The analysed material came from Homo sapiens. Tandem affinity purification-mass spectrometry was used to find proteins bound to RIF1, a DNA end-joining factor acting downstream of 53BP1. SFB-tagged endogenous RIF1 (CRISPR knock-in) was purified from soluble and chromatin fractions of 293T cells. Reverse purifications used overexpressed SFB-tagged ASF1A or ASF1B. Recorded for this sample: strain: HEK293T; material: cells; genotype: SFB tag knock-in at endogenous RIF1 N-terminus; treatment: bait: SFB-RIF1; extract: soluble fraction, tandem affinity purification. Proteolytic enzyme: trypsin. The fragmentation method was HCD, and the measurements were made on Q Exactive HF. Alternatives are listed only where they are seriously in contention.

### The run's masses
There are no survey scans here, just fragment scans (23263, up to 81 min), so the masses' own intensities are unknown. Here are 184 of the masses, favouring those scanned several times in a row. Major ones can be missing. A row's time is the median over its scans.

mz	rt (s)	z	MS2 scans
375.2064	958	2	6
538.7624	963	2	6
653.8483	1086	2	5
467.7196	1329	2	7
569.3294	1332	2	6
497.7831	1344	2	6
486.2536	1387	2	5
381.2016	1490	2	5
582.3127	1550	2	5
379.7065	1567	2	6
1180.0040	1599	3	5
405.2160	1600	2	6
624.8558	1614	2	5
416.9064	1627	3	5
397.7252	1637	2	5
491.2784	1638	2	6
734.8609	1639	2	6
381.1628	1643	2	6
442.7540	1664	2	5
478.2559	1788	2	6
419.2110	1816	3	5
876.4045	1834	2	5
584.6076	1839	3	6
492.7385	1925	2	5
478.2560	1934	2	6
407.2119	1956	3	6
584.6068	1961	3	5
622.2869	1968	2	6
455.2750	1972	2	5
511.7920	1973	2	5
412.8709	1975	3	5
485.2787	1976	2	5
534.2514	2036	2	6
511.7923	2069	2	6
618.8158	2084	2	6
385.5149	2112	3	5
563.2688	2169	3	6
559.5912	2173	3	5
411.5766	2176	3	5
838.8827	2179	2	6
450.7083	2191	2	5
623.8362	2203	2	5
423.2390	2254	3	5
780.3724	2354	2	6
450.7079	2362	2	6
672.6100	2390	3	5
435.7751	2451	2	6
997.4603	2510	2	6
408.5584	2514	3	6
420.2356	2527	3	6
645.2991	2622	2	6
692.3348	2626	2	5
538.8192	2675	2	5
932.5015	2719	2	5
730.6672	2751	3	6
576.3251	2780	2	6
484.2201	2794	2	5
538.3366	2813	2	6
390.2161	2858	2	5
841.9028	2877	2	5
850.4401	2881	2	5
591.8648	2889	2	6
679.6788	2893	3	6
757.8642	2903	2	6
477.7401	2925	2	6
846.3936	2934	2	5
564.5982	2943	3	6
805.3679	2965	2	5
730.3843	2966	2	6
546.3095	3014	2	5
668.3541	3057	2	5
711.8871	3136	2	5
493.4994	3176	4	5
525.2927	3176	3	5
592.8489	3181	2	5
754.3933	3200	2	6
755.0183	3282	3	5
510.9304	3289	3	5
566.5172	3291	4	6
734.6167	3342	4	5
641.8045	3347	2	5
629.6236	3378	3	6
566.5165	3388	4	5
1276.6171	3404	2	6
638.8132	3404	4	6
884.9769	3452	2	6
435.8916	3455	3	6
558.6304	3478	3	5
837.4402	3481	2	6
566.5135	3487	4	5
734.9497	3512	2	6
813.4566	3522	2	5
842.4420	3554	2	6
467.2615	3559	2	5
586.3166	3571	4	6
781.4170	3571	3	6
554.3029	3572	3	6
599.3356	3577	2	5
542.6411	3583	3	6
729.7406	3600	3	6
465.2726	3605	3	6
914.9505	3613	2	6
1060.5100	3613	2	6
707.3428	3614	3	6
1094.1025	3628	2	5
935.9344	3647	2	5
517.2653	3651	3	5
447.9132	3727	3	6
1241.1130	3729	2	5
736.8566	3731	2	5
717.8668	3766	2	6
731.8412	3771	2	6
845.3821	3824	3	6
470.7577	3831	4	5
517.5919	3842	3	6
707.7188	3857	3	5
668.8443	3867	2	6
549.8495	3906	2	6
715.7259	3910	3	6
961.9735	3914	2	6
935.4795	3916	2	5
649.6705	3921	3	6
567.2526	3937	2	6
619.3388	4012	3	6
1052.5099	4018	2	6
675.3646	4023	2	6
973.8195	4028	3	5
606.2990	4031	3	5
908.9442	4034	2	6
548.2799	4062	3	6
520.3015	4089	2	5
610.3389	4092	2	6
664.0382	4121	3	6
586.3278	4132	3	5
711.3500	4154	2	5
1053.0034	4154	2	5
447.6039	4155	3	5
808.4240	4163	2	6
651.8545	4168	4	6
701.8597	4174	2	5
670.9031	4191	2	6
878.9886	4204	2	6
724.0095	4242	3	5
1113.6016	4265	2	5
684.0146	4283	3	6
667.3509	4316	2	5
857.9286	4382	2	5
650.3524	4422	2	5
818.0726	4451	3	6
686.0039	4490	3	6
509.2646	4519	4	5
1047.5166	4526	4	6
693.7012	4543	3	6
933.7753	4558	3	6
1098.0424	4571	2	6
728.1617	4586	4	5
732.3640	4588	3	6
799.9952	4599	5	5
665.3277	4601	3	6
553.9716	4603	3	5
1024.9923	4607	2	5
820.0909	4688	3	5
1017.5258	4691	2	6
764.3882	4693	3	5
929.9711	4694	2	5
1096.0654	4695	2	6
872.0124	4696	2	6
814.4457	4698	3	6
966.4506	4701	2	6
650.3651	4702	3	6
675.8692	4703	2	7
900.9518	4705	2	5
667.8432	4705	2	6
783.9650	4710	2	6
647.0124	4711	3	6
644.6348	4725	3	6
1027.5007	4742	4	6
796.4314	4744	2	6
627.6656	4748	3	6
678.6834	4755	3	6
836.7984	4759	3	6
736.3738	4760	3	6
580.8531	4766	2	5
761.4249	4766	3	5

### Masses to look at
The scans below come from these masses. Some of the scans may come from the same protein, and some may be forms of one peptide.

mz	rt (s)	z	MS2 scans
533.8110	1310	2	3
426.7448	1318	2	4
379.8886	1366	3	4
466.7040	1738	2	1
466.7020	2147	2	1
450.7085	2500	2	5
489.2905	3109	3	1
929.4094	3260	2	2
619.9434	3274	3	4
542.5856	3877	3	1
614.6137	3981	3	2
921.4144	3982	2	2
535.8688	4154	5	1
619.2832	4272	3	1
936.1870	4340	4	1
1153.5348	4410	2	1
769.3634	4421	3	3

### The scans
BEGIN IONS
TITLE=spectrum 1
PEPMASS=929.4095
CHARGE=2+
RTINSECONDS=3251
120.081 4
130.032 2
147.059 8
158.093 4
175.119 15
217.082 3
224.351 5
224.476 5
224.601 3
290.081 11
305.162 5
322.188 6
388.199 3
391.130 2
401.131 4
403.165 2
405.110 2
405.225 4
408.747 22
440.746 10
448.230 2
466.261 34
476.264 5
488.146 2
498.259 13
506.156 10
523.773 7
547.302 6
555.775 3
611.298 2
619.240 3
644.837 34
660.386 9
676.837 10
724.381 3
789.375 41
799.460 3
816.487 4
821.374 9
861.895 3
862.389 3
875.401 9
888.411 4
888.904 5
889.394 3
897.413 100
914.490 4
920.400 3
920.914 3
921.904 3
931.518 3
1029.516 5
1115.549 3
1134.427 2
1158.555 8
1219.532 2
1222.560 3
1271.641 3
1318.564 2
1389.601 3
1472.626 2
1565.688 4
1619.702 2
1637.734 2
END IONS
Peak assignments: 175.119 y1 +R, 322.188 y2 +F, 611.298 y5 +AAM[+15.9949], 724.381 y6 +L, 440.746 y7^2 +R, 498.259 y8^2 +D, 555.775 y9^2 +D, 676.837 y11^2 +IE, 821.374 y13^2 +C[+71.0371]D, 217.082 b2 +TD, 391.130 b3 +C[+71.0371], 506.156 b4 +D, 619.240 b5 +I, 1318.564 b11, 1389.601 b12 +A, 158.093 y1-NH3, 305.162 y2-NH3, 405.225 y3-CH4SO, 476.264 y4-CH4SO, 547.302 y5-CH4SO, 660.386 y6-CH4SO, 816.487 y7-CH4SO, 408.747 y7-CH4SO^2, 931.518 y8-CH4SO, 466.261 y8-CH4SO^2, 523.773 y9-CH4SO^2, 1222.560 y10-NH3, 644.837 y11-CH4SO^2, 789.375 y13-CH4SO^2, 488.146 b4-H2O, 1619.702 b14-CH4SO, 897.413 parent-CH4SO^2, 920.400 parent-H2O^2, 403.165 int. C[+71.0371]DI, 405.110 int. DC[+71.0371]D, 120.081 immonium F
Assignment: TDC[+71.0371]DIEDDRLAAM[+15.9949]FR [fairly confident]
Protein: Acetyl-CoA carboxylase 1 (ACACA, Q13085)

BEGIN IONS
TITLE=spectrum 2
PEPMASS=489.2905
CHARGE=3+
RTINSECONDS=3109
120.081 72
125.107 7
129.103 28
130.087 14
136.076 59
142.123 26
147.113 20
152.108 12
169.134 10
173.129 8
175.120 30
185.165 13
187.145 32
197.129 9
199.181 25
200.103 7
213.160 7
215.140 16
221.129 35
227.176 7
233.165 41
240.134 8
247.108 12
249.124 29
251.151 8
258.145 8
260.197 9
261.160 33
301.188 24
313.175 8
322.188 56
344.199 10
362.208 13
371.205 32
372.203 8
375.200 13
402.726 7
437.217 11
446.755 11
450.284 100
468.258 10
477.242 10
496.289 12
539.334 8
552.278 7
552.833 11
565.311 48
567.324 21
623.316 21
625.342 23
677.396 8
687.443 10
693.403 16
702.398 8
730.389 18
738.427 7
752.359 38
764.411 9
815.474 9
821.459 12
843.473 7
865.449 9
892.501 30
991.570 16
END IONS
Peak assignments: 147.113 y1 +K, 450.284 y3 +FR, 565.311 y4 +D, 693.403 y5 +K, 821.459 y6 +Q, 892.501 y7 +A, 446.755 y7^2, 991.570 y8 +V, 496.289 y8^2, 552.833 y9^2 +L, 215.140 b2 +LT, 362.208 b3 +F, 129.103 y1-H2O, 130.087 y1-NH3, 402.726 y6-NH3^2, 197.129 b2-H2O, 344.199 b3-H2O, 187.145 a2, 120.081 immonium F
Assignment: LTFLVAQKDFRK [confident]
Protein: Acetyl-CoA carboxylase 1 (ACACA, Q13085)

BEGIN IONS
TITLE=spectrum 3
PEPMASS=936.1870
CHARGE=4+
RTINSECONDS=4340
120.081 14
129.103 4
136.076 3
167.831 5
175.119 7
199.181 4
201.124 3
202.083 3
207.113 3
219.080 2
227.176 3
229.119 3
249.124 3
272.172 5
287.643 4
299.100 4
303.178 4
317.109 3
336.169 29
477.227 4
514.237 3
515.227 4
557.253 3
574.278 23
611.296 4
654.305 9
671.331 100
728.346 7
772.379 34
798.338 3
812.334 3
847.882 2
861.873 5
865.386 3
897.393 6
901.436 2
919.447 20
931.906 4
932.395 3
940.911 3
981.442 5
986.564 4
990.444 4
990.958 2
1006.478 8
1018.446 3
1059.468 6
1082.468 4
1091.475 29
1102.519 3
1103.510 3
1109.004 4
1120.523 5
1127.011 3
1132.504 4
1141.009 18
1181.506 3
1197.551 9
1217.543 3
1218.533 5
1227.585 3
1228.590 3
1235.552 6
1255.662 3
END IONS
Peak assignments: 175.119 y1 +R, 303.178 y2 +Q, 477.227 y3 +C[+71.0371], 574.278 y4 +P, 287.643 y4^2, 671.331 y5 +P, 336.169 y5^2, 772.379 y6 +T, 919.447 y7 +F, 1006.478 y8 +S, 1120.523 y9 +N, 1235.552 y10 +D, 219.080 b2 +MS, 1018.446 b9, 1181.506 b10 +Y, 812.334 b14^2, 861.873 b15^2 +V, 897.393 b16^2 +A, 940.911 b17^2 +S, 990.444 b18^2 +V, 1091.475 b20^2 +SD, 1141.009 b21^2 +V, 1197.551 b22^2 +L, 557.253 y4-NH3, 654.305 y5-NH3, 901.436 y7-H2O, 1102.519 y9-H2O, 1217.543 y10-H2O, 1218.533 y10-NH3, 931.906 b17-H2O^2, 932.395 b17-NH3^2, 981.442 b18-H2O^2, 1082.468 b20-H2O^2, 1132.504 b21-NH3^2, 199.181 int. LL-CO, 201.124 int. LD-CO, 202.083 int. SN, 227.176 int. LL, 229.119 int. LD, 249.124 int. FT, 299.100 int. DNS-H2O, 317.109 int. DNS, 120.081 immonium F, 136.076 immonium Y
Assignment: MSFSSNLNHYGM[+15.9949]THVASVSDVLLDNSFTPPC[+71.0371]QR [fairly confident]
Protein: Acetyl-CoA carboxylase 1 (ACACA, Q13085)

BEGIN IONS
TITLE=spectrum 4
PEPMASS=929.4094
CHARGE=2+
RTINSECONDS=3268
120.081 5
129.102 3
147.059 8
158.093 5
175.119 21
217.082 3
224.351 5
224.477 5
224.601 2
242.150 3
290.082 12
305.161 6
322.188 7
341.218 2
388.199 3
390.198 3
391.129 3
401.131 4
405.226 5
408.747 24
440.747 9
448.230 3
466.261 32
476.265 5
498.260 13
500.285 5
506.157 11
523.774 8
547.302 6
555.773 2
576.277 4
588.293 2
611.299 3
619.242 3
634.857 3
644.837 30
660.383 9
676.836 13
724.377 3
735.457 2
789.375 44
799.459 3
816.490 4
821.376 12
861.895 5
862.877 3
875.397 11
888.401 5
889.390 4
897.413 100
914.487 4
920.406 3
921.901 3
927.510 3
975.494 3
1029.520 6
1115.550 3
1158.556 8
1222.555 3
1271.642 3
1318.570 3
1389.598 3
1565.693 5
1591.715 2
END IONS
Same precursor as scan 1 and at about the same time. Recurring here: scan 1's y2, y5, y6, y7^2, y8^2, y9^2, y11^2 and y13^2.
Peak assignments: 175.119 y1 +R, 322.188 y2 +F, 611.299 y5 +AAM[+15.9949], 724.377 y6 +L, 440.747 y7^2 +R, 498.260 y8^2 +D, 555.773 y9^2 +D, 676.836 y11^2 +IE, 821.376 y13^2 +C[+71.0371]D, 217.082 b2 +TD, 391.129 b3 +C[+71.0371], 506.157 b4 +D, 619.242 b5 +I, 1318.570 b11, 1389.598 b12 +A, 158.093 y1-NH3, 305.161 y2-NH3, 405.226 y3-CH4SO, 476.265 y4-CH4SO, 547.302 y5-CH4SO, 660.383 y6-CH4SO, 816.490 y7-CH4SO, 408.747 y7-CH4SO^2, 466.261 y8-CH4SO^2, 523.774 y9-CH4SO^2, 1222.555 y10-NH3, 644.837 y11-CH4SO^2, 789.375 y13-CH4SO^2, 897.413 parent-CH4SO^2, 920.406 parent-H2O^2, 120.081 immonium F
Assignment: TDC[+71.0371]DIEDDRLAAM[+15.9949]FR [fairly confident]
Protein: Acetyl-CoA carboxylase 1 (ACACA, Q13085)

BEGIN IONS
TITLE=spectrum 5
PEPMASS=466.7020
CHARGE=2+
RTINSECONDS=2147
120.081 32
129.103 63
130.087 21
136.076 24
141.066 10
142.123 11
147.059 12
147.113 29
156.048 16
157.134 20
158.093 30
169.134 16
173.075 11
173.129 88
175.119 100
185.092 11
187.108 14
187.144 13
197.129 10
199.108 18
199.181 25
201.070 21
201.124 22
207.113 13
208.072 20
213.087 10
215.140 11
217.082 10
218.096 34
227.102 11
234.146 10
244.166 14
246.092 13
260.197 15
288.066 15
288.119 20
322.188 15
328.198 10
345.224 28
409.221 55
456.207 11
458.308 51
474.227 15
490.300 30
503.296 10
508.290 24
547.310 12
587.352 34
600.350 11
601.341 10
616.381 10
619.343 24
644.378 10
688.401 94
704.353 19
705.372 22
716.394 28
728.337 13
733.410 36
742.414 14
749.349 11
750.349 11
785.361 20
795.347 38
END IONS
Peak assignments: 175.119 y1 +R, 322.188 y2 +F, 409.221 y3 +S, 508.290 y4 +V, 728.337 y6 +GM[Dioxidation], 785.361 y7 +G, 158.093 y1-NH3, 141.066 b2-CH4SO, 120.081 immonium F
Assignment: M[Oxidation]GGM[Dioxidation]VSFR [fairly confident]
Protein: Acetyl-CoA carboxylase 1 (ACACA, Q13085)

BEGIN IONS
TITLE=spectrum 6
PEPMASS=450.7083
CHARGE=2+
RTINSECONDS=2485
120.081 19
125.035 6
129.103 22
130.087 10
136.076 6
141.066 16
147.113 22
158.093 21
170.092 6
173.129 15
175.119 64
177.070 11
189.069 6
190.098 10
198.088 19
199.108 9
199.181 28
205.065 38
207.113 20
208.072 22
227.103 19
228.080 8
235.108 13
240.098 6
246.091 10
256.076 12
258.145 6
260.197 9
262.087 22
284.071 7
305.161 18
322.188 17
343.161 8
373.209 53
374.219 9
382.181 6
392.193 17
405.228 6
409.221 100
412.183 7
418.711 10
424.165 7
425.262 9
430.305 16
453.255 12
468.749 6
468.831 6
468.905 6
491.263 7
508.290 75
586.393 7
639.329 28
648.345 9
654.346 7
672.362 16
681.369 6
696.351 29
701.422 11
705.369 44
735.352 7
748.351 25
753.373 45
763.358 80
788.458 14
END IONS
Against scan 5, this peptide measures about 31.99 Da lighter. The peaks in common include that scan's y1, y2, y3 and y4. Shifted by that mass: scan 5's y6 to 696.351, y7 to 753.373.
Peak assignments: 175.119 y1 +R, 322.188 y2 +F, 409.221 y3 +S, 508.290 y4 +V, 639.329 y5 +M, 696.351 y6 +G, 753.373 y7 +G, 205.065 b2 +M[Oxidation]G, 262.087 b3 +G, 158.093 y1-NH3, 305.161 y2-NH3, 392.193 y3-NH3, 491.263 y4-NH3, 141.066 b2-CH4SO, 198.088 b3-CH4SO, 177.070 a2, 418.711 parent-CH4SO^2, 189.069 int. GM, 207.113 int. SF-CO, 235.108 int. SF, 246.091 int. GGM, 120.081 immonium F
Assignment: M[Oxidation]GGMVSFR [confident]
Protein: Acetyl-CoA carboxylase 1 (ACACA, Q13085)
Likely also present: LSDGVAVLK (2+), giving 147.113 y1, 260.197 y2, 430.305 y4, 586.393 y6, 701.422 y7, 788.458 y8

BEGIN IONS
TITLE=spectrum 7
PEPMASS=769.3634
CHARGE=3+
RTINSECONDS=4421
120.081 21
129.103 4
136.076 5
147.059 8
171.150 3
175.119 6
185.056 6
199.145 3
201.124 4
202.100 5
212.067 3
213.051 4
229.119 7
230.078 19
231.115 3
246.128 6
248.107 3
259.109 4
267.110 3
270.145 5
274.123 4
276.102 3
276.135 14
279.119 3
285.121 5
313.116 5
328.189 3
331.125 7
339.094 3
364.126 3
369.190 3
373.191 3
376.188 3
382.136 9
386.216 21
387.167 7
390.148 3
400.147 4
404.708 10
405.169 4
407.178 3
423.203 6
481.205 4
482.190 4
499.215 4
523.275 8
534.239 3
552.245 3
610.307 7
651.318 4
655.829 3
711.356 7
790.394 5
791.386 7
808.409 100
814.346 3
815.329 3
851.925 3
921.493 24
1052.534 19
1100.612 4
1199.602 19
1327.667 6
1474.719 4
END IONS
Peak assignments: 175.119 y1 +R, 386.216 y3 +PN, 523.275 y4 +H, 610.307 y5 +S, 711.356 y6 +T, 808.409 y7 +P, 404.708 y7^2, 921.493 y8 +L, 1052.534 y9 +M, 1199.602 y10 +F, 1327.667 y11 +Q, 1474.719 y12 +F, 851.925 y14^2 +VE, 230.078 b2 +DN, 331.125 b3 +T, 369.190 y3-NH3, 790.394 y7-H2O, 791.386 y7-NH3, 212.067 b2-H2O, 213.051 b2-NH3, 313.116 b3-H2O, 814.346 b7-H2O, 815.329 b7-NH3, 171.150 int. VV-CO, 199.145 int. VV, 201.124 int. VE-CO, 229.119 int. VE, 246.128 int. C[+71.0371]V-CO, 248.107 int. TC[+71.0371]-CO, 274.123 int. C[+71.0371]V, 276.102 int. TC[+71.0371], 276.135 int. FQ, 279.119 int. FM, 328.189 int. VVE, 373.191 int. C[+71.0371]VV, 376.188 int. VEF, 390.148 int. NTC[+71.0371], 407.178 int. QFM, 423.203 int. FQF, 552.245 int. EFQF, 120.081 immonium F
Assignment: DNTC[+71.0371]VVEFQFMLPTSHPNR [fairly confident]
Protein: Acetyl-CoA carboxylase 1 (ACACA, Q13085)

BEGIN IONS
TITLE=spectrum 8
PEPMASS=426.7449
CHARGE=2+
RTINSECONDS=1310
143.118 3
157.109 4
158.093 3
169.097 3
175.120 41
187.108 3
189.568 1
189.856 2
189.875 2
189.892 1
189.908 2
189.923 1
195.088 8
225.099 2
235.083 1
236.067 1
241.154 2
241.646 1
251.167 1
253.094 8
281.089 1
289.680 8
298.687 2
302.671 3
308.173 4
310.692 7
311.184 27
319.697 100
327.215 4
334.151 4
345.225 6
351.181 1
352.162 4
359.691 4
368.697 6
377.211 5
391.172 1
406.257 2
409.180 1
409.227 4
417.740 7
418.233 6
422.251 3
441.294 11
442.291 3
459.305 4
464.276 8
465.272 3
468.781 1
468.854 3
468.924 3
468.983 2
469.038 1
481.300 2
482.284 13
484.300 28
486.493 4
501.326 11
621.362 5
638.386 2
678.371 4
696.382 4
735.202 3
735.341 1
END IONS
Peak assignments: 175.120 y1 +R, 501.326 y4 +GIR, 251.167 y4^2, 638.386 y5 +H, 319.697 y5^2, 377.211 y6^2 +D, 352.162 b3 +VDH, 409.180 b4 +G, 678.371 b6 +IR, 157.109 y1-H2O, 158.093 y1-NH3, 484.300 y4-NH3, 621.362 y5-NH3, 311.184 y5-NH3^2, 368.697 y6-NH3^2, 334.151 b3-H2O, 391.172 b4-H2O, 187.108 a2, 417.740 parent-H2O^2, 418.233 parent-NH3^2, 195.088 int. HG, 225.099 int. DH-CO, 253.094 int. DH, 308.173 int. HGI, 327.215 int. GIR, 464.276 int. HGIR
Assignment: VDHGIRR [fairly confident]
Protein: Acetyl-CoA carboxylase 1 (ACACA, Q13085)

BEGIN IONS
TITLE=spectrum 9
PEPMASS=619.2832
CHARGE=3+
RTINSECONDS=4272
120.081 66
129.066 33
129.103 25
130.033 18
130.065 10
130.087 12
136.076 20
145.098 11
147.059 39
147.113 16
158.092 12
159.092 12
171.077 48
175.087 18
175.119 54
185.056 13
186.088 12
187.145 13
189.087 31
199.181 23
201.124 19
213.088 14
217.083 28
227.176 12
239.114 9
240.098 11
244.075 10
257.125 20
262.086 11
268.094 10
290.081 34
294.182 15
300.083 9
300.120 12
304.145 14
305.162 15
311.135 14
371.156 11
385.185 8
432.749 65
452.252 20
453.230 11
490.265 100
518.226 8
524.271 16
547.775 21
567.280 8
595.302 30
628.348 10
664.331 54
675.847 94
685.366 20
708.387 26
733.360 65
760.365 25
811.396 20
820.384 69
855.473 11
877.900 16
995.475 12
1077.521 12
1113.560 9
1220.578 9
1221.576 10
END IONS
Peak assignments: 175.119 y1 +R, 453.230 y3 +MF, 524.271 y4 +A, 595.302 y5 +A, 708.387 y6 +L, 432.749 y7^2 +R, 490.265 y8^2 +D, 547.775 y9^2 +D, 675.847 y11^2 +IE[+14.0157], 733.360 y12^2 +D, 820.384 y13^2 +C[+71.0371], 877.900 y14^2 +D, 217.083 b2 +TD, 158.092 y1-NH3, 305.162 y2-NH3, 1077.521 y9-NH3, 1220.578 y10-NH3, 189.087 a2, 262.086 int. DC[+71.0371]-CO, 290.081 int. DC[+71.0371], 120.081 immonium F, 1221.576 y10-NH3+i
Assignment: TDC[+71.0371]DIE[+14.0157]DDRLAAMFR [tentative]
Protein: Acetyl-CoA carboxylase 1 (ACACA, Q13085), if the peptide is right

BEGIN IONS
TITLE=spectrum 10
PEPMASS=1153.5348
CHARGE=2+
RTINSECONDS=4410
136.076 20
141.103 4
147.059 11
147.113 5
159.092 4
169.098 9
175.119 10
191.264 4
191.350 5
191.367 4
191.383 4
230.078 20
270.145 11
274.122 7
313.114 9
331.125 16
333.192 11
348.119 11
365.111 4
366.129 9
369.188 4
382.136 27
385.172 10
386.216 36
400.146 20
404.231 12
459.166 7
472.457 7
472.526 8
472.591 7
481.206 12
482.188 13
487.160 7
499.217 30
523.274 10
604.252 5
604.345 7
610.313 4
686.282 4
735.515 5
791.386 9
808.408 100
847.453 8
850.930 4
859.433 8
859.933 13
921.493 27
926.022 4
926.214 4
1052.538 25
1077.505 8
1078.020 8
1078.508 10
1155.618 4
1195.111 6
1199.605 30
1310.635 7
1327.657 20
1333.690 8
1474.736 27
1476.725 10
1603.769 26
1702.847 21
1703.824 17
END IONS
Same neutral mass as scan 7, in a different charge state and at about the same time. Recurring here: that scan's y4, y5, y7, y8, y9, y10, y11 and y12.
Peak assignments: 175.119 y1 +R, 386.216 y3 +PN, 523.274 y4 +H, 610.313 y5 +S, 808.408 y7 +PT, 921.493 y8 +L, 1052.538 y9 +M, 1199.605 y10 +F, 1327.657 y11 +Q, 1474.736 y12 +F, 1603.769 y13 +E, 1702.847 y14 +V, 230.078 b2 +DN, 331.125 b3 +T, 369.188 y3-NH3, 791.386 y7-NH3, 1310.635 y11-NH3, 313.114 b3-H2O, 487.160 b4-H2O, 686.282 b6-NH3, 274.122 int. C[+71.0371]V
Assignment: DNTC[+71.0371]VVEFQFMLPTSHPNR [fairly confident]
Protein: Acetyl-CoA carboxylase 1 (ACACA, Q13085)

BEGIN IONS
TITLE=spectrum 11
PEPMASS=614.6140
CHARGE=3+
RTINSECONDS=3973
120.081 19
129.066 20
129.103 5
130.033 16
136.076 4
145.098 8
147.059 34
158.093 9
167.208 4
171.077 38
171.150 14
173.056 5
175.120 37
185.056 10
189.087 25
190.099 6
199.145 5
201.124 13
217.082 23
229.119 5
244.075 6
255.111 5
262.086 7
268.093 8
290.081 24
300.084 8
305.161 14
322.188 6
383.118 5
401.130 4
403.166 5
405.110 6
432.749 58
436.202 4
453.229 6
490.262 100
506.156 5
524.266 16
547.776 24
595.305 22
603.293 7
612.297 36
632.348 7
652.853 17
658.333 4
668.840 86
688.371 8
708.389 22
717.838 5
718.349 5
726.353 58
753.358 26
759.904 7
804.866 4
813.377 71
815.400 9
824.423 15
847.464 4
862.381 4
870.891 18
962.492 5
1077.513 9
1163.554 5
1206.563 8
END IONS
Compared with scan 4, this peptide measures about 15.98 Da lighter. Recurring here: scan 4's b2, b4, y1 and y2. Moved by the same mass, divided by the ion's charge: scan 4's y5 to 595.305, y6 to 708.389, y7^2 to 432.749, y8^2 to 490.262, y9^2 to 547.776.
Peak assignments: 175.120 y1 +R, 322.188 y2 +F, 453.229 y3 +M, 524.266 y4 +A, 595.305 y5 +A, 708.389 y6 +L, 432.749 y7^2 +R, 490.262 y8^2 +D, 547.776 y9^2 +D, 612.297 y10^2 +E, 668.840 y11^2 +I, 726.353 y12^2 +D, 813.377 y13^2 +C[+71.0371], 870.891 y14^2 +D, 217.082 b2 +TD, 506.156 b4 +C[+71.0371]D, 158.093 y1-NH3, 305.161 y2-NH3, 436.202 y3-NH3, 847.464 y7-NH3, 962.492 y8-NH3, 1077.513 y9-NH3, 1206.563 y10-NH3, 603.293 y10-H2O^2, 717.838 y12-NH3^2, 804.866 y13-NH3^2, 862.381 y14-NH3^2, 189.087 a2, 201.124 int. DI-CO, 229.119 int. DI, 262.086 int. DC[+71.0371]-CO, 290.081 int. DC[+71.0371], 403.166 int. C[+71.0371]DI, 405.110 int. DC[+71.0371]D, 120.081 immonium F
Assignment: TDC[+71.0371]DIEDDRLAAMFR [fairly confident]
Protein: Acetyl-CoA carboxylase 1 (ACACA, Q13085)

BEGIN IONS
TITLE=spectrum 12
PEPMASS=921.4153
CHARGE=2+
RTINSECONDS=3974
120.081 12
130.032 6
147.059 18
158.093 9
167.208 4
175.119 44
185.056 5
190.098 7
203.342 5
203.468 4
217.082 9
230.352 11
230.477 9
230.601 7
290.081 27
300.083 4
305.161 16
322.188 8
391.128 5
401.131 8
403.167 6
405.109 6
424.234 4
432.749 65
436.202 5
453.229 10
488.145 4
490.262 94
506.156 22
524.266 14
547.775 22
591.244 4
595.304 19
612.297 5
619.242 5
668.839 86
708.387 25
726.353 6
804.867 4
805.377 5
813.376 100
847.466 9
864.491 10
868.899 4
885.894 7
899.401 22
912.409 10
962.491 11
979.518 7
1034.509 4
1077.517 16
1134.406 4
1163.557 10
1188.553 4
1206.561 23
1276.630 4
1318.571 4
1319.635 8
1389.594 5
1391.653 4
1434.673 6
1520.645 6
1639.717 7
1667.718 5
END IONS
Same neutral mass as scan 11, in a different charge state and at about the same time. Shared peaks include that scan's y6, y7^2, y8^2, y9^2, y10^2, y11^2, y12^2 and y13^2.
Peak assignments: 175.119 y1 +R, 322.188 y2 +F, 453.229 y3 +M, 524.266 y4 +A, 595.304 y5 +A, 708.387 y6 +L, 864.491 y7 +R, 432.749 y7^2, 979.518 y8 +D, 490.262 y8^2, 547.775 y9^2 +D, 612.297 y10^2 +E, 668.839 y11^2 +I, 726.353 y12^2 +D, 813.376 y13^2 +C[+71.0371], 217.082 b2 +TD, 391.128 b3 +C[+71.0371], 506.156 b4 +D, 619.242 b5 +I, 1318.571 b11, 1389.594 b12 +A, 1520.645 b13 +M, 1667.718 b14 +F, 158.093 y1-NH3, 305.161 y2-NH3, 436.202 y3-NH3, 847.466 y7-NH3, 424.234 y7-NH3^2, 962.491 y8-NH3, 1077.517 y9-NH3, 1206.561 y10-NH3, 1319.635 y11-NH3, 1434.673 y12-NH3, 804.867 y13-NH3^2, 488.145 b4-H2O, 591.244 a5, 1639.717 a14, 912.409 parent-H2O^2, 290.081 int. DC[+71.0371], 403.167 int. C[+71.0371]DI, 405.109 int. DC[+71.0371]D, 120.081 immonium F
Assignment: TDC[+71.0371]DIEDDRLAAMFR [fairly confident]
Protein: Acetyl-CoA carboxylase 1 (ACACA, Q13085)

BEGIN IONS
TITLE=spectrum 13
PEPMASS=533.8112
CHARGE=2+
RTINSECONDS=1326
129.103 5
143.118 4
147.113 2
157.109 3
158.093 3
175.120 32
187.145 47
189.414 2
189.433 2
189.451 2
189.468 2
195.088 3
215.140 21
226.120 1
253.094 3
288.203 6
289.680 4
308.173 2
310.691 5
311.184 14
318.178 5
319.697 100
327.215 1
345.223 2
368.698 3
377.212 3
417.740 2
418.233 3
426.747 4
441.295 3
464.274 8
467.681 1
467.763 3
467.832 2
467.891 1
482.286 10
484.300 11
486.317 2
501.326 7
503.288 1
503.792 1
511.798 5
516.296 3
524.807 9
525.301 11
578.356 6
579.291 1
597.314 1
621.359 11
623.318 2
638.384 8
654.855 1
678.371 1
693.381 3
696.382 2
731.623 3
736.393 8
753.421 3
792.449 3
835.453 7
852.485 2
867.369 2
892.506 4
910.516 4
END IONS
Relative to scan 8, this peptide measures about 214.13 Da heavier. Recurring here: scan 8's y1, y4, y5, y5^2 and y6^2. Moved by the same mass: scan 8's b4 to 623.318 (b6 here), b6 to 892.506 (b8 here).
Peak assignments: 175.120 y1 +R, 501.326 y4 +GIR, 638.384 y5 +H, 319.697 y5^2, 753.421 y6 +D, 377.212 y6^2, 852.485 y7 +V, 426.747 y7^2, 215.140 b2 +TL, 623.318 b6, 736.393 b7 +I, 368.698 b7^2, 892.506 b8 +R, 157.109 y1-H2O, 158.093 y1-NH3, 484.300 y4-NH3, 621.359 y5-NH3, 311.184 y5-NH3^2, 835.453 y7-NH3, 417.740 y7-H2O^2, 418.233 y7-NH3^2, 187.145 a2, 524.807 parent-H2O^2, 525.301 parent-NH3^2, 195.088 int. HG, 253.094 int. DH, 308.173 int. HGI, 327.215 int. GIR, 464.274 int. HGIR
Assignment: TLVDHGIRR [confident]
Protein: Acetyl-CoA carboxylase 1 (ACACA, Q13085)

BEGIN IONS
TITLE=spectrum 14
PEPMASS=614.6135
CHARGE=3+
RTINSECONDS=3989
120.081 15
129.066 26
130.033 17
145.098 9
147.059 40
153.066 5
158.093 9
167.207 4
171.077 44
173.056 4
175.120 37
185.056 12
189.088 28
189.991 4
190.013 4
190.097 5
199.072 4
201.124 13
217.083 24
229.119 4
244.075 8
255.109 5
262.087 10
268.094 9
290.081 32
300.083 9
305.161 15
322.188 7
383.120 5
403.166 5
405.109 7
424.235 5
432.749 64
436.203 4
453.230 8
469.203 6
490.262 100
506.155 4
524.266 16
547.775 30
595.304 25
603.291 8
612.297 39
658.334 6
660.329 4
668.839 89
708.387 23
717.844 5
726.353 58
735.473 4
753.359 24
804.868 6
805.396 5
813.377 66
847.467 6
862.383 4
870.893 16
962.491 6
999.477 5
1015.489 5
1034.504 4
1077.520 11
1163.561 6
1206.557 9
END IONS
Same precursor as scan 11 and at about the same time. Shared peaks include scan 11's y7^2, y8^2, y9^2, y10^2, y11^2, y12^2, y13^2 and y14^2.
Peak assignments: 175.120 y1 +R, 322.188 y2 +F, 453.230 y3 +M, 524.266 y4 +A, 595.304 y5 +A, 708.387 y6 +L, 432.749 y7^2 +R, 490.262 y8^2 +D, 547.775 y9^2 +D, 612.297 y10^2 +E, 668.839 y11^2 +I, 726.353 y12^2 +D, 813.377 y13^2 +C[+71.0371], 870.893 y14^2 +D, 217.083 b2 +TD, 506.155 b4 +C[+71.0371]D, 158.093 y1-NH3, 305.161 y2-NH3, 436.203 y3-NH3, 847.467 y7-NH3, 424.235 y7-NH3^2, 962.491 y8-NH3, 1077.520 y9-NH3, 1206.557 y10-NH3, 603.291 y10-H2O^2, 660.329 y11-NH3^2, 717.844 y12-NH3^2, 804.868 y13-NH3^2, 862.383 y14-NH3^2, 199.072 b2-H2O, 189.088 a2, 201.124 int. DI-CO, 229.119 int. DI, 262.087 int. DC[+71.0371]-CO, 290.081 int. DC[+71.0371], 403.166 int. C[+71.0371]DI, 405.109 int. DC[+71.0371]D, 120.081 immonium F
Assignment: TDC[+71.0371]DIEDDRLAAMFR [fairly confident]
Protein: Acetyl-CoA carboxylase 1 (ACACA, Q13085)

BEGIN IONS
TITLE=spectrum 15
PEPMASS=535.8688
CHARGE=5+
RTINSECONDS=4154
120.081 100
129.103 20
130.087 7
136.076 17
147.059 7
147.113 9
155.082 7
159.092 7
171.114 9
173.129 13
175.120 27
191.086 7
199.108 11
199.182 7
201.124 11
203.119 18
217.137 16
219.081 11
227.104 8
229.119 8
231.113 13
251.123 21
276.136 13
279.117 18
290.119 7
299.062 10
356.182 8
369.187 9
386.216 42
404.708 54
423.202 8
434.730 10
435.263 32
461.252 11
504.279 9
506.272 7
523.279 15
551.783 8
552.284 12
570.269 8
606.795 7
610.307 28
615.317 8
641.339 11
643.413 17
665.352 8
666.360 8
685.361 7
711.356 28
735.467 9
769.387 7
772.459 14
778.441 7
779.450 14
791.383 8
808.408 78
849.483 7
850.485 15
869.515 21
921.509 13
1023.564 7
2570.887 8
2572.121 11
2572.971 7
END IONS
Relative to scan 7, the neutral mass is about 369.24 Da heavier. Shared peaks include scan 7's y1, y3, y4, y5, y6, y7 and y7^2.
Peak assignments: 175.120 y1 +R, 386.216 y3 +PN, 523.279 y4 +H, 610.307 y5 +S, 711.356 y6 +T, 356.182 y6^2, 808.408 y7 +P, 404.708 y7^2, 461.252 y8^2 +L, 369.187 y3-NH3, 791.383 y7-NH3, 171.114 int. PT-CO, 199.108 int. PT, 201.124 int. VE-CO, 229.119 int. VE, 251.123 int. FM-CO, 276.136 int. FQ, 279.117 int. FM, 423.202 int. FQF, 120.081 immonium F
Assignment: QLKDNTC[+71.0371]VVEFQFMLPTSHPNR [fairly confident]
Protein: Acetyl-CoA carboxylase 1 (ACACA, Q13085)

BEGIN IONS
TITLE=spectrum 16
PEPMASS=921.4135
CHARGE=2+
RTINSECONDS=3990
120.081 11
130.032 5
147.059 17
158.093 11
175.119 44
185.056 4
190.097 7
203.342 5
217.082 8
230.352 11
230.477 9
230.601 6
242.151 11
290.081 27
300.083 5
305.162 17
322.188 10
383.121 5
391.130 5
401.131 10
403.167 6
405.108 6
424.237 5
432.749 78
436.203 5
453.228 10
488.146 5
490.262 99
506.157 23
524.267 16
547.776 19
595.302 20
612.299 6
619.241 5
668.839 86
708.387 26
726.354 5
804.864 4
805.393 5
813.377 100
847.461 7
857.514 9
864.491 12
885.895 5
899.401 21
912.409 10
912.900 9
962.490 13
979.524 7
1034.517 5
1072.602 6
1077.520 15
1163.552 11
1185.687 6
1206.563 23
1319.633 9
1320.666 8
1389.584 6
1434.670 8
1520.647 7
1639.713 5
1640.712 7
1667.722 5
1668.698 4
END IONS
Same precursor as scan 12 and at about the same time. Shared peaks include that scan's y7^2, y8, y8^2, y9^2, y10^2, y11^2, y12^2 and y13^2.
Peak assignments: 175.119 y1 +R, 322.188 y2 +F, 453.228 y3 +M, 524.267 y4 +A, 595.302 y5 +A, 708.387 y6 +L, 864.491 y7 +R, 432.749 y7^2, 979.524 y8 +D, 490.262 y8^2, 547.776 y9^2 +D, 612.299 y10^2 +E, 668.839 y11^2 +I, 726.354 y12^2 +D, 813.377 y13^2 +C[+71.0371], 217.082 b2 +TD, 391.130 b3 +C[+71.0371], 506.157 b4 +D, 619.241 b5 +I, 1520.647 b13, 1667.722 b14 +F, 158.093 y1-NH3, 305.162 y2-NH3, 436.203 y3-NH3, 847.461 y7-NH3, 424.237 y7-NH3^2, 962.490 y8-NH3, 1077.520 y9-NH3, 1206.563 y10-NH3, 1319.633 y11-NH3, 1434.670 y12-NH3, 804.864 y13-NH3^2, 488.146 b4-H2O, 1639.713 a14, 912.409 parent-H2O^2, 912.900 parent-NH3^2, 290.081 int. DC[+71.0371], 403.167 int. C[+71.0371]DI, 405.108 int. DC[+71.0371]D, 120.081 immonium F, 1640.712 a14+i
Assignment: TDC[+71.0371]DIEDDRLAAMFR [fairly confident]
Protein: Acetyl-CoA carboxylase 1 (ACACA, Q13085)

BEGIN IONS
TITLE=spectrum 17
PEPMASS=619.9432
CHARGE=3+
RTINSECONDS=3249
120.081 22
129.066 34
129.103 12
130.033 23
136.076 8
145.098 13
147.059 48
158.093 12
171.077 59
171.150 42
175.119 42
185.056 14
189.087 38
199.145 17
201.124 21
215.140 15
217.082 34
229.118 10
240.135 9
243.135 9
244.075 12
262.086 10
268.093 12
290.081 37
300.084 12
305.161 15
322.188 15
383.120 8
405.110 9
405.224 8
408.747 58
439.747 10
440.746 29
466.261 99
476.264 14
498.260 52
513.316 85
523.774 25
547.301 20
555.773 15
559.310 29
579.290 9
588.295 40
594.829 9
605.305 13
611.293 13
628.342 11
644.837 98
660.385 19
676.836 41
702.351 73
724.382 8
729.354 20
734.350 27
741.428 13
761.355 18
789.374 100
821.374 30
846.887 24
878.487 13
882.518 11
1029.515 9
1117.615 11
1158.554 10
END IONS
Same neutral mass as scan 1, at another charge and at about the same time. Recurring here: that scan's y2, y5, y6, y7^2, y8^2, y9^2, y11^2 and y13^2.
Peak assignments: 175.119 y1 +R, 322.188 y2 +F, 611.293 y5 +AAM[+15.9949], 724.382 y6 +L, 440.746 y7^2 +R, 498.260 y8^2 +D, 555.773 y9^2 +D, 676.836 y11^2 +IE, 734.350 y12^2 +D, 821.374 y13^2 +C[+71.0371], 217.082 b2 +TD, 158.093 y1-NH3, 305.161 y2-NH3, 405.224 y3-CH4SO, 476.264 y4-CH4SO, 547.301 y5-CH4SO, 660.385 y6-CH4SO, 408.747 y7-CH4SO^2, 466.261 y8-CH4SO^2, 523.774 y9-CH4SO^2, 644.837 y11-CH4SO^2, 702.351 y12-CH4SO^2, 789.374 y13-CH4SO^2, 189.087 a2, 405.110 int. DC[+71.0371]D, 120.081 immonium F
Assignment: TDC[+71.0371]DIEDDRLAAM[+15.9949]FR [fairly confident]
Protein: Acetyl-CoA carboxylase 1 (ACACA, Q13085)

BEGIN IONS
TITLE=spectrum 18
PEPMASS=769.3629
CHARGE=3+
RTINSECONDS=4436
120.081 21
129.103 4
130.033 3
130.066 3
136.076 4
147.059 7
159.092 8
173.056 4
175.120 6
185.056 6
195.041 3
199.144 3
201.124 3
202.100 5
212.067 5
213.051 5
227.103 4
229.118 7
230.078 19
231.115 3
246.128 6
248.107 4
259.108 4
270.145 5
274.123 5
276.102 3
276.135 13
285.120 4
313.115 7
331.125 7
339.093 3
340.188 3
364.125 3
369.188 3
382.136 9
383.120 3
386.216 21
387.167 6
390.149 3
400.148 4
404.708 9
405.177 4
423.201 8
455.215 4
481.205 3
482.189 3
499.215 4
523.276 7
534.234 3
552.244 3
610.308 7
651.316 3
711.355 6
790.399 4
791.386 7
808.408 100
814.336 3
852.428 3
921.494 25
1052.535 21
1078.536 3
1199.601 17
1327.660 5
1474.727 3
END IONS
Same precursor as scan 7 and at about the same time. The peaks in common include that scan's y6, y7, y7^2, y8, y9, y10, y11 and y12.
Peak assignments: 175.120 y1 +R, 386.216 y3 +PN, 523.276 y4 +H, 610.308 y5 +S, 711.355 y6 +T, 808.408 y7 +P, 404.708 y7^2, 921.494 y8 +L, 1052.535 y9 +M, 1199.601 y10 +F, 1327.660 y11 +Q, 1474.727 y12 +F, 230.078 b2 +DN, 331.125 b3 +T, 369.188 y3-NH3, 790.399 y7-H2O, 791.386 y7-NH3, 212.067 b2-H2O, 213.051 b2-NH3, 313.115 b3-H2O, 814.336 b7-H2O, 199.144 int. VV, 201.124 int. VE-CO, 229.118 int. VE, 246.128 int. C[+71.0371]V-CO, 248.107 int. TC[+71.0371]-CO, 274.123 int. C[+71.0371]V, 276.102 int. TC[+71.0371], 276.135 int. FQ, 387.167 int. EFQ-H2O, 405.177 int. EFQ, 423.201 int. FQF, 552.244 int. EFQF, 120.081 immonium F
Assignment: DNTC[+71.0371]VVEFQFMLPTSHPNR [fairly confident]
Protein: Acetyl-CoA carboxylase 1 (ACACA, Q13085)

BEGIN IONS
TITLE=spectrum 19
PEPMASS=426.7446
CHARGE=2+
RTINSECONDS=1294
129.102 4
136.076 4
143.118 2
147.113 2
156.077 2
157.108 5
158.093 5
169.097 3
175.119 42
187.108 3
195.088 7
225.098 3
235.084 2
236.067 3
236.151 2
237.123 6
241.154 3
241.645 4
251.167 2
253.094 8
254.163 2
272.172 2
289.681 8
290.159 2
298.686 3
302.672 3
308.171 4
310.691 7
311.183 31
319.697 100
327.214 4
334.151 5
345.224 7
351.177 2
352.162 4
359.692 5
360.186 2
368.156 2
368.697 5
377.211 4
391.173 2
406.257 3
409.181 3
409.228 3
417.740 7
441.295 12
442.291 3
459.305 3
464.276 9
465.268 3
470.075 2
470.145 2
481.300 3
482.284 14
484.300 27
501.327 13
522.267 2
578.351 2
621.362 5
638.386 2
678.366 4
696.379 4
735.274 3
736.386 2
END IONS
Same precursor as scan 8 and at about the same time. The peaks in common include scan 8's b4, b6, y1, y4, y4^2, y5, y5^2 and y6^2.
Peak assignments: 175.119 y1 +R, 501.327 y4 +GIR, 251.167 y4^2, 638.386 y5 +H, 319.697 y5^2, 377.211 y6^2 +D, 352.162 b3 +VDH, 409.181 b4 +G, 522.267 b5 +I, 678.366 b6 +R, 157.108 y1-H2O, 158.093 y1-NH3, 484.300 y4-NH3, 621.362 y5-NH3, 311.183 y5-NH3^2, 736.386 y6-NH3, 368.697 y6-NH3^2, 334.151 b3-H2O, 391.173 b4-H2O, 187.108 a2, 417.740 parent-H2O^2, 195.088 int. HG, 225.098 int. DH-CO, 253.094 int. DH, 308.171 int. HGI, 327.214 int. GIR, 464.276 int. HGIR
Assignment: VDHGIRR [confident]
Protein: Acetyl-CoA carboxylase 1 (ACACA, Q13085)

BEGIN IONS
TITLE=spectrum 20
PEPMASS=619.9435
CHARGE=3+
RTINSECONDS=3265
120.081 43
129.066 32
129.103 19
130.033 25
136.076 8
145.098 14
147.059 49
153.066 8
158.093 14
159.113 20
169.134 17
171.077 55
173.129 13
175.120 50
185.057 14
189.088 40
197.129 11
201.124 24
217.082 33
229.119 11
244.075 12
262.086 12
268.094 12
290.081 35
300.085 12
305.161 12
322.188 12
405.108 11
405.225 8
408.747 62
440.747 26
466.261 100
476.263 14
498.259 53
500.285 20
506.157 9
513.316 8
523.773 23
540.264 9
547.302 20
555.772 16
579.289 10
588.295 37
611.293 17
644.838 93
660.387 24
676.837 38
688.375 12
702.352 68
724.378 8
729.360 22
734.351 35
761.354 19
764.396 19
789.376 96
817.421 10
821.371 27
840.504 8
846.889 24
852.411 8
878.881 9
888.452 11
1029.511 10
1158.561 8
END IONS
The same precursor as scan 17 and at about the same time. Shared peaks include scan 17's y5, y6, y7^2, y8^2, y9^2, y11^2, y12^2 and y13^2.
Peak assignments: 175.120 y1 +R, 322.188 y2 +F, 540.264 y4 +AM[+15.9949], 611.293 y5 +A, 724.378 y6 +L, 440.747 y7^2 +R, 498.259 y8^2 +D, 555.772 y9^2 +D, 676.837 y11^2 +IE, 734.351 y12^2 +D, 821.371 y13^2 +C[+71.0371], 878.881 y14^2 +D, 217.082 b2 +TD, 506.157 b4 +C[+71.0371]D, 158.093 y1-NH3, 305.161 y2-NH3, 405.225 y3-CH4SO, 476.263 y4-CH4SO, 547.302 y5-CH4SO, 660.387 y6-CH4SO, 408.747 y7-CH4SO^2, 466.261 y8-CH4SO^2, 523.773 y9-CH4SO^2, 644.838 y11-CH4SO^2, 702.352 y12-CH4SO^2, 789.376 y13-CH4SO^2, 846.889 y14-CH4SO^2, 189.088 a2, 405.108 int. DC[+71.0371]D, 120.081 immonium F
Assignment: TDC[+71.0371]DIEDDRLAAM[+15.9949]FR [fairly confident]
Protein: Acetyl-CoA carboxylase 1 (ACACA, Q13085)

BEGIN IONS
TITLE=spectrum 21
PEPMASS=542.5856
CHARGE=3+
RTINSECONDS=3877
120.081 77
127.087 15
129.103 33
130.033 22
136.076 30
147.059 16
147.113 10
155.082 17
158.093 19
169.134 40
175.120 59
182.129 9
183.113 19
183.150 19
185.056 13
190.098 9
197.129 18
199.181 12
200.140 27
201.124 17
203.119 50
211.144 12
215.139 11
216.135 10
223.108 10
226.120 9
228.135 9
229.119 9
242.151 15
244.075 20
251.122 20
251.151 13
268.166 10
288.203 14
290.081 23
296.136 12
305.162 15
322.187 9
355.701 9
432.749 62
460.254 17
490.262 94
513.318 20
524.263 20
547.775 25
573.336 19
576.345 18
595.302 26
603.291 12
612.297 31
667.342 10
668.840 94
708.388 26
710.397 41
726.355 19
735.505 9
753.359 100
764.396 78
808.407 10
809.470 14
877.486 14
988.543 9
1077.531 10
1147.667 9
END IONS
Relative to scan 16, this peptide measures about 216.08 Da lighter. The peaks in common include scan 16's y5, y6, y7^2, y8^2, y9^2, y10^2, y11^2 and y12^2. Moved by the same mass: that scan's b4 to 290.081 (b2 here).
Peak assignments: 175.120 y1 +R, 322.187 y2 +F, 524.263 y4 +AM, 595.302 y5 +A, 708.388 y6 +L, 432.749 y7^2 +R, 490.262 y8^2 +D, 547.775 y9^2 +D, 612.297 y10^2 +E, 668.840 y11^2 +I, 726.355 y12^2 +D, 290.081 b2 +C[+71.0371]D, 158.093 y1-NH3, 305.162 y2-NH3, 603.291 y10-H2O^2, 147.059 a1, 201.124 int. DI-CO, 229.119 int. DI, 120.081 immonium F
Assignment: C[+71.0371]DIEDDRLAAMFR [fairly confident]
Protein: Acetyl-CoA carboxylase 1 (ACACA, Q13085)

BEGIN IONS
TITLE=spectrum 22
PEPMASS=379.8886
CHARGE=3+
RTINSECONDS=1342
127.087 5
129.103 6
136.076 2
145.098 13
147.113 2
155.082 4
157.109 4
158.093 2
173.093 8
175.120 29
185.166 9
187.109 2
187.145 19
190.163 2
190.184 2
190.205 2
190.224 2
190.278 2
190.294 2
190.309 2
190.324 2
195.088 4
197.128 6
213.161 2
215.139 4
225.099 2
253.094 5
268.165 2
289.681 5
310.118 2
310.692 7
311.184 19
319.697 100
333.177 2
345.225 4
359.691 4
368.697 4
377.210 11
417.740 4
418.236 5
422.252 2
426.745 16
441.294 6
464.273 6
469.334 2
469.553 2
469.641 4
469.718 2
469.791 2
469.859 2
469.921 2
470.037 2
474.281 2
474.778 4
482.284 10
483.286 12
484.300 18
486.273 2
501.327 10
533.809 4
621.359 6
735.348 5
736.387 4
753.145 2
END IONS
Compared with scan 13, this peptide measures about 71.04 Da heavier. Shared peaks include that scan's y1, y4, y5^2, y6^2 and y7^2.
Peak assignments: 175.120 y1 +R, 501.327 y4 +GIR, 319.697 y5^2 +H, 377.210 y6^2 +D, 426.745 y7^2 +V, 483.286 y8^2 +L, 533.809 y9^2 +T, 173.093 b2 +AT, 157.109 y1-H2O, 158.093 y1-NH3, 484.300 y4-NH3, 621.359 y5-NH3, 311.184 y5-NH3^2, 736.387 y6-NH3, 368.697 y6-NH3^2, 417.740 y7-H2O^2, 418.236 y7-NH3^2, 474.281 y8-H2O^2, 474.778 y8-NH3^2, 155.082 b2-H2O, 268.165 b3-H2O, 145.098 a2, 185.166 int. LV-CO, 187.145 int. TL-CO, 195.088 int. HG, 197.128 int. TL-H2O, 213.161 int. LV, 215.139 int. TL, 225.099 int. DH-CO, 253.094 int. DH, 464.273 int. HGIR
Assignment: ATLVDHGIRR [confident]
Protein: Acetyl-CoA carboxylase 1 (ACACA, Q13085)

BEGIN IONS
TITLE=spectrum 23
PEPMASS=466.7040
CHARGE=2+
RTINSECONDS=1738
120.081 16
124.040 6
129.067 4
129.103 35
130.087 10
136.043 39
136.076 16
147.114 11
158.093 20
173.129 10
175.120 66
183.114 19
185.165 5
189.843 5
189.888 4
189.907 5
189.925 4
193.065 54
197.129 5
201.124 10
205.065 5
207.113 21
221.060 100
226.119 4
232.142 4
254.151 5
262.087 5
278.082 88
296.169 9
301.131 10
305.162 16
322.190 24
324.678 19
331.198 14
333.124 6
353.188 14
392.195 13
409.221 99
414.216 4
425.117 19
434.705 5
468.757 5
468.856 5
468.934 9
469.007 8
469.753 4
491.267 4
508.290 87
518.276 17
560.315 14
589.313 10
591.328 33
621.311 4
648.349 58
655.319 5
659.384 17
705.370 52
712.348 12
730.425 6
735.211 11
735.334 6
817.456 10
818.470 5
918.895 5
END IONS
The same precursor as scan 5, but 7 min earlier. A modification may sit on another residue here, which would move the fragments between the two sites. Shared peaks include that scan's y1, y2, y3 and y4.
Peak assignments: 175.120 y1 +R, 322.190 y2 +F, 409.221 y3 +S, 508.290 y4 +V, 655.319 y5 +M[Oxidation], 712.348 y6 +G, 221.060 b2 +M[Dioxidation]G, 278.082 b3 +G, 425.117 b4 +M[Oxidation], 158.093 y1-NH3, 305.162 y2-NH3, 392.195 y3-NH3, 491.267 y4-NH3, 591.328 y5-CH4SO, 648.349 y6-CH4SO, 705.370 y7-CH4SO, 136.043 a1, 193.065 a2, 434.705 parent-CH4SO^2, 205.065 int. GM[Oxidation], 262.087 int. GGM[Oxidation], 120.081 immonium F
Assignment: M[Dioxidation]GGM[Oxidation]VSFR [fairly confident]
Protein: Acetyl-CoA carboxylase 1 (ACACA, Q13085)

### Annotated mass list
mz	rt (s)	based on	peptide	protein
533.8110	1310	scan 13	TLVDHGIRR	ACACA
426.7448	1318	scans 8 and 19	VDHGIRR	ACACA
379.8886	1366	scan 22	ATLVDHGIRR	ACACA
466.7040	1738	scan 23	M[Dioxidation]GGM[Oxidation]VSFR	ACACA
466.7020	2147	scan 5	M[Oxidation]GGM[Dioxidation]VSFR	ACACA
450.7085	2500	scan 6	M[Oxidation]GGMVSFR	ACACA
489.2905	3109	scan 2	LTFLVAQKDFRK	ACACA
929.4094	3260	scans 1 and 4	TDC[+71.0371]DIEDDRLAAM[+15.9949]FR	ACACA
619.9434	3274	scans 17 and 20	TDC[+71.0371]DIEDDRLAAM[+15.9949]FR	ACACA
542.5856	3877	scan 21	C[+71.0371]DIEDDRLAAMFR	ACACA
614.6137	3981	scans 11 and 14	TDC[+71.0371]DIEDDRLAAMFR	ACACA
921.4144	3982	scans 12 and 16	TDC[+71.0371]DIEDDRLAAMFR	ACACA
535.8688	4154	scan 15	QLKDNTC[+71.0371]VVEFQFMLPTSHPNR	ACACA
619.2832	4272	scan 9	TDC[+71.0371]DIE[+14.0157]DDRLAAMFR (only a guess)	ACACA, if the peptide is right
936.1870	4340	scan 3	MSFSSNLNHYGM[+15.9949]THVASVSDVLLDNSFTPPC[+71.0371]QR	ACACA
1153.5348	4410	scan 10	DNTC[+71.0371]VVEFQFMLPTSHPNR	ACACA
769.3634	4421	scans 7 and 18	DNTC[+71.0371]VVEFQFMLPTSHPNR	ACACA

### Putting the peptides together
- Scans 1, 2, 3, 4, 5, 6, 7, 8, 10, 11, 12, 13, 14, 15, 16, 17, 18, 19, 20, 21, 22 and 23: 10 peptides of Acetyl-CoA carboxylase 1 (ACACA, Q13085). These scans cover residues 1170-1191, 1200-1240, 1295-1309 and 1317-1338 of its 2346 residues. Scan 9 may belong here too.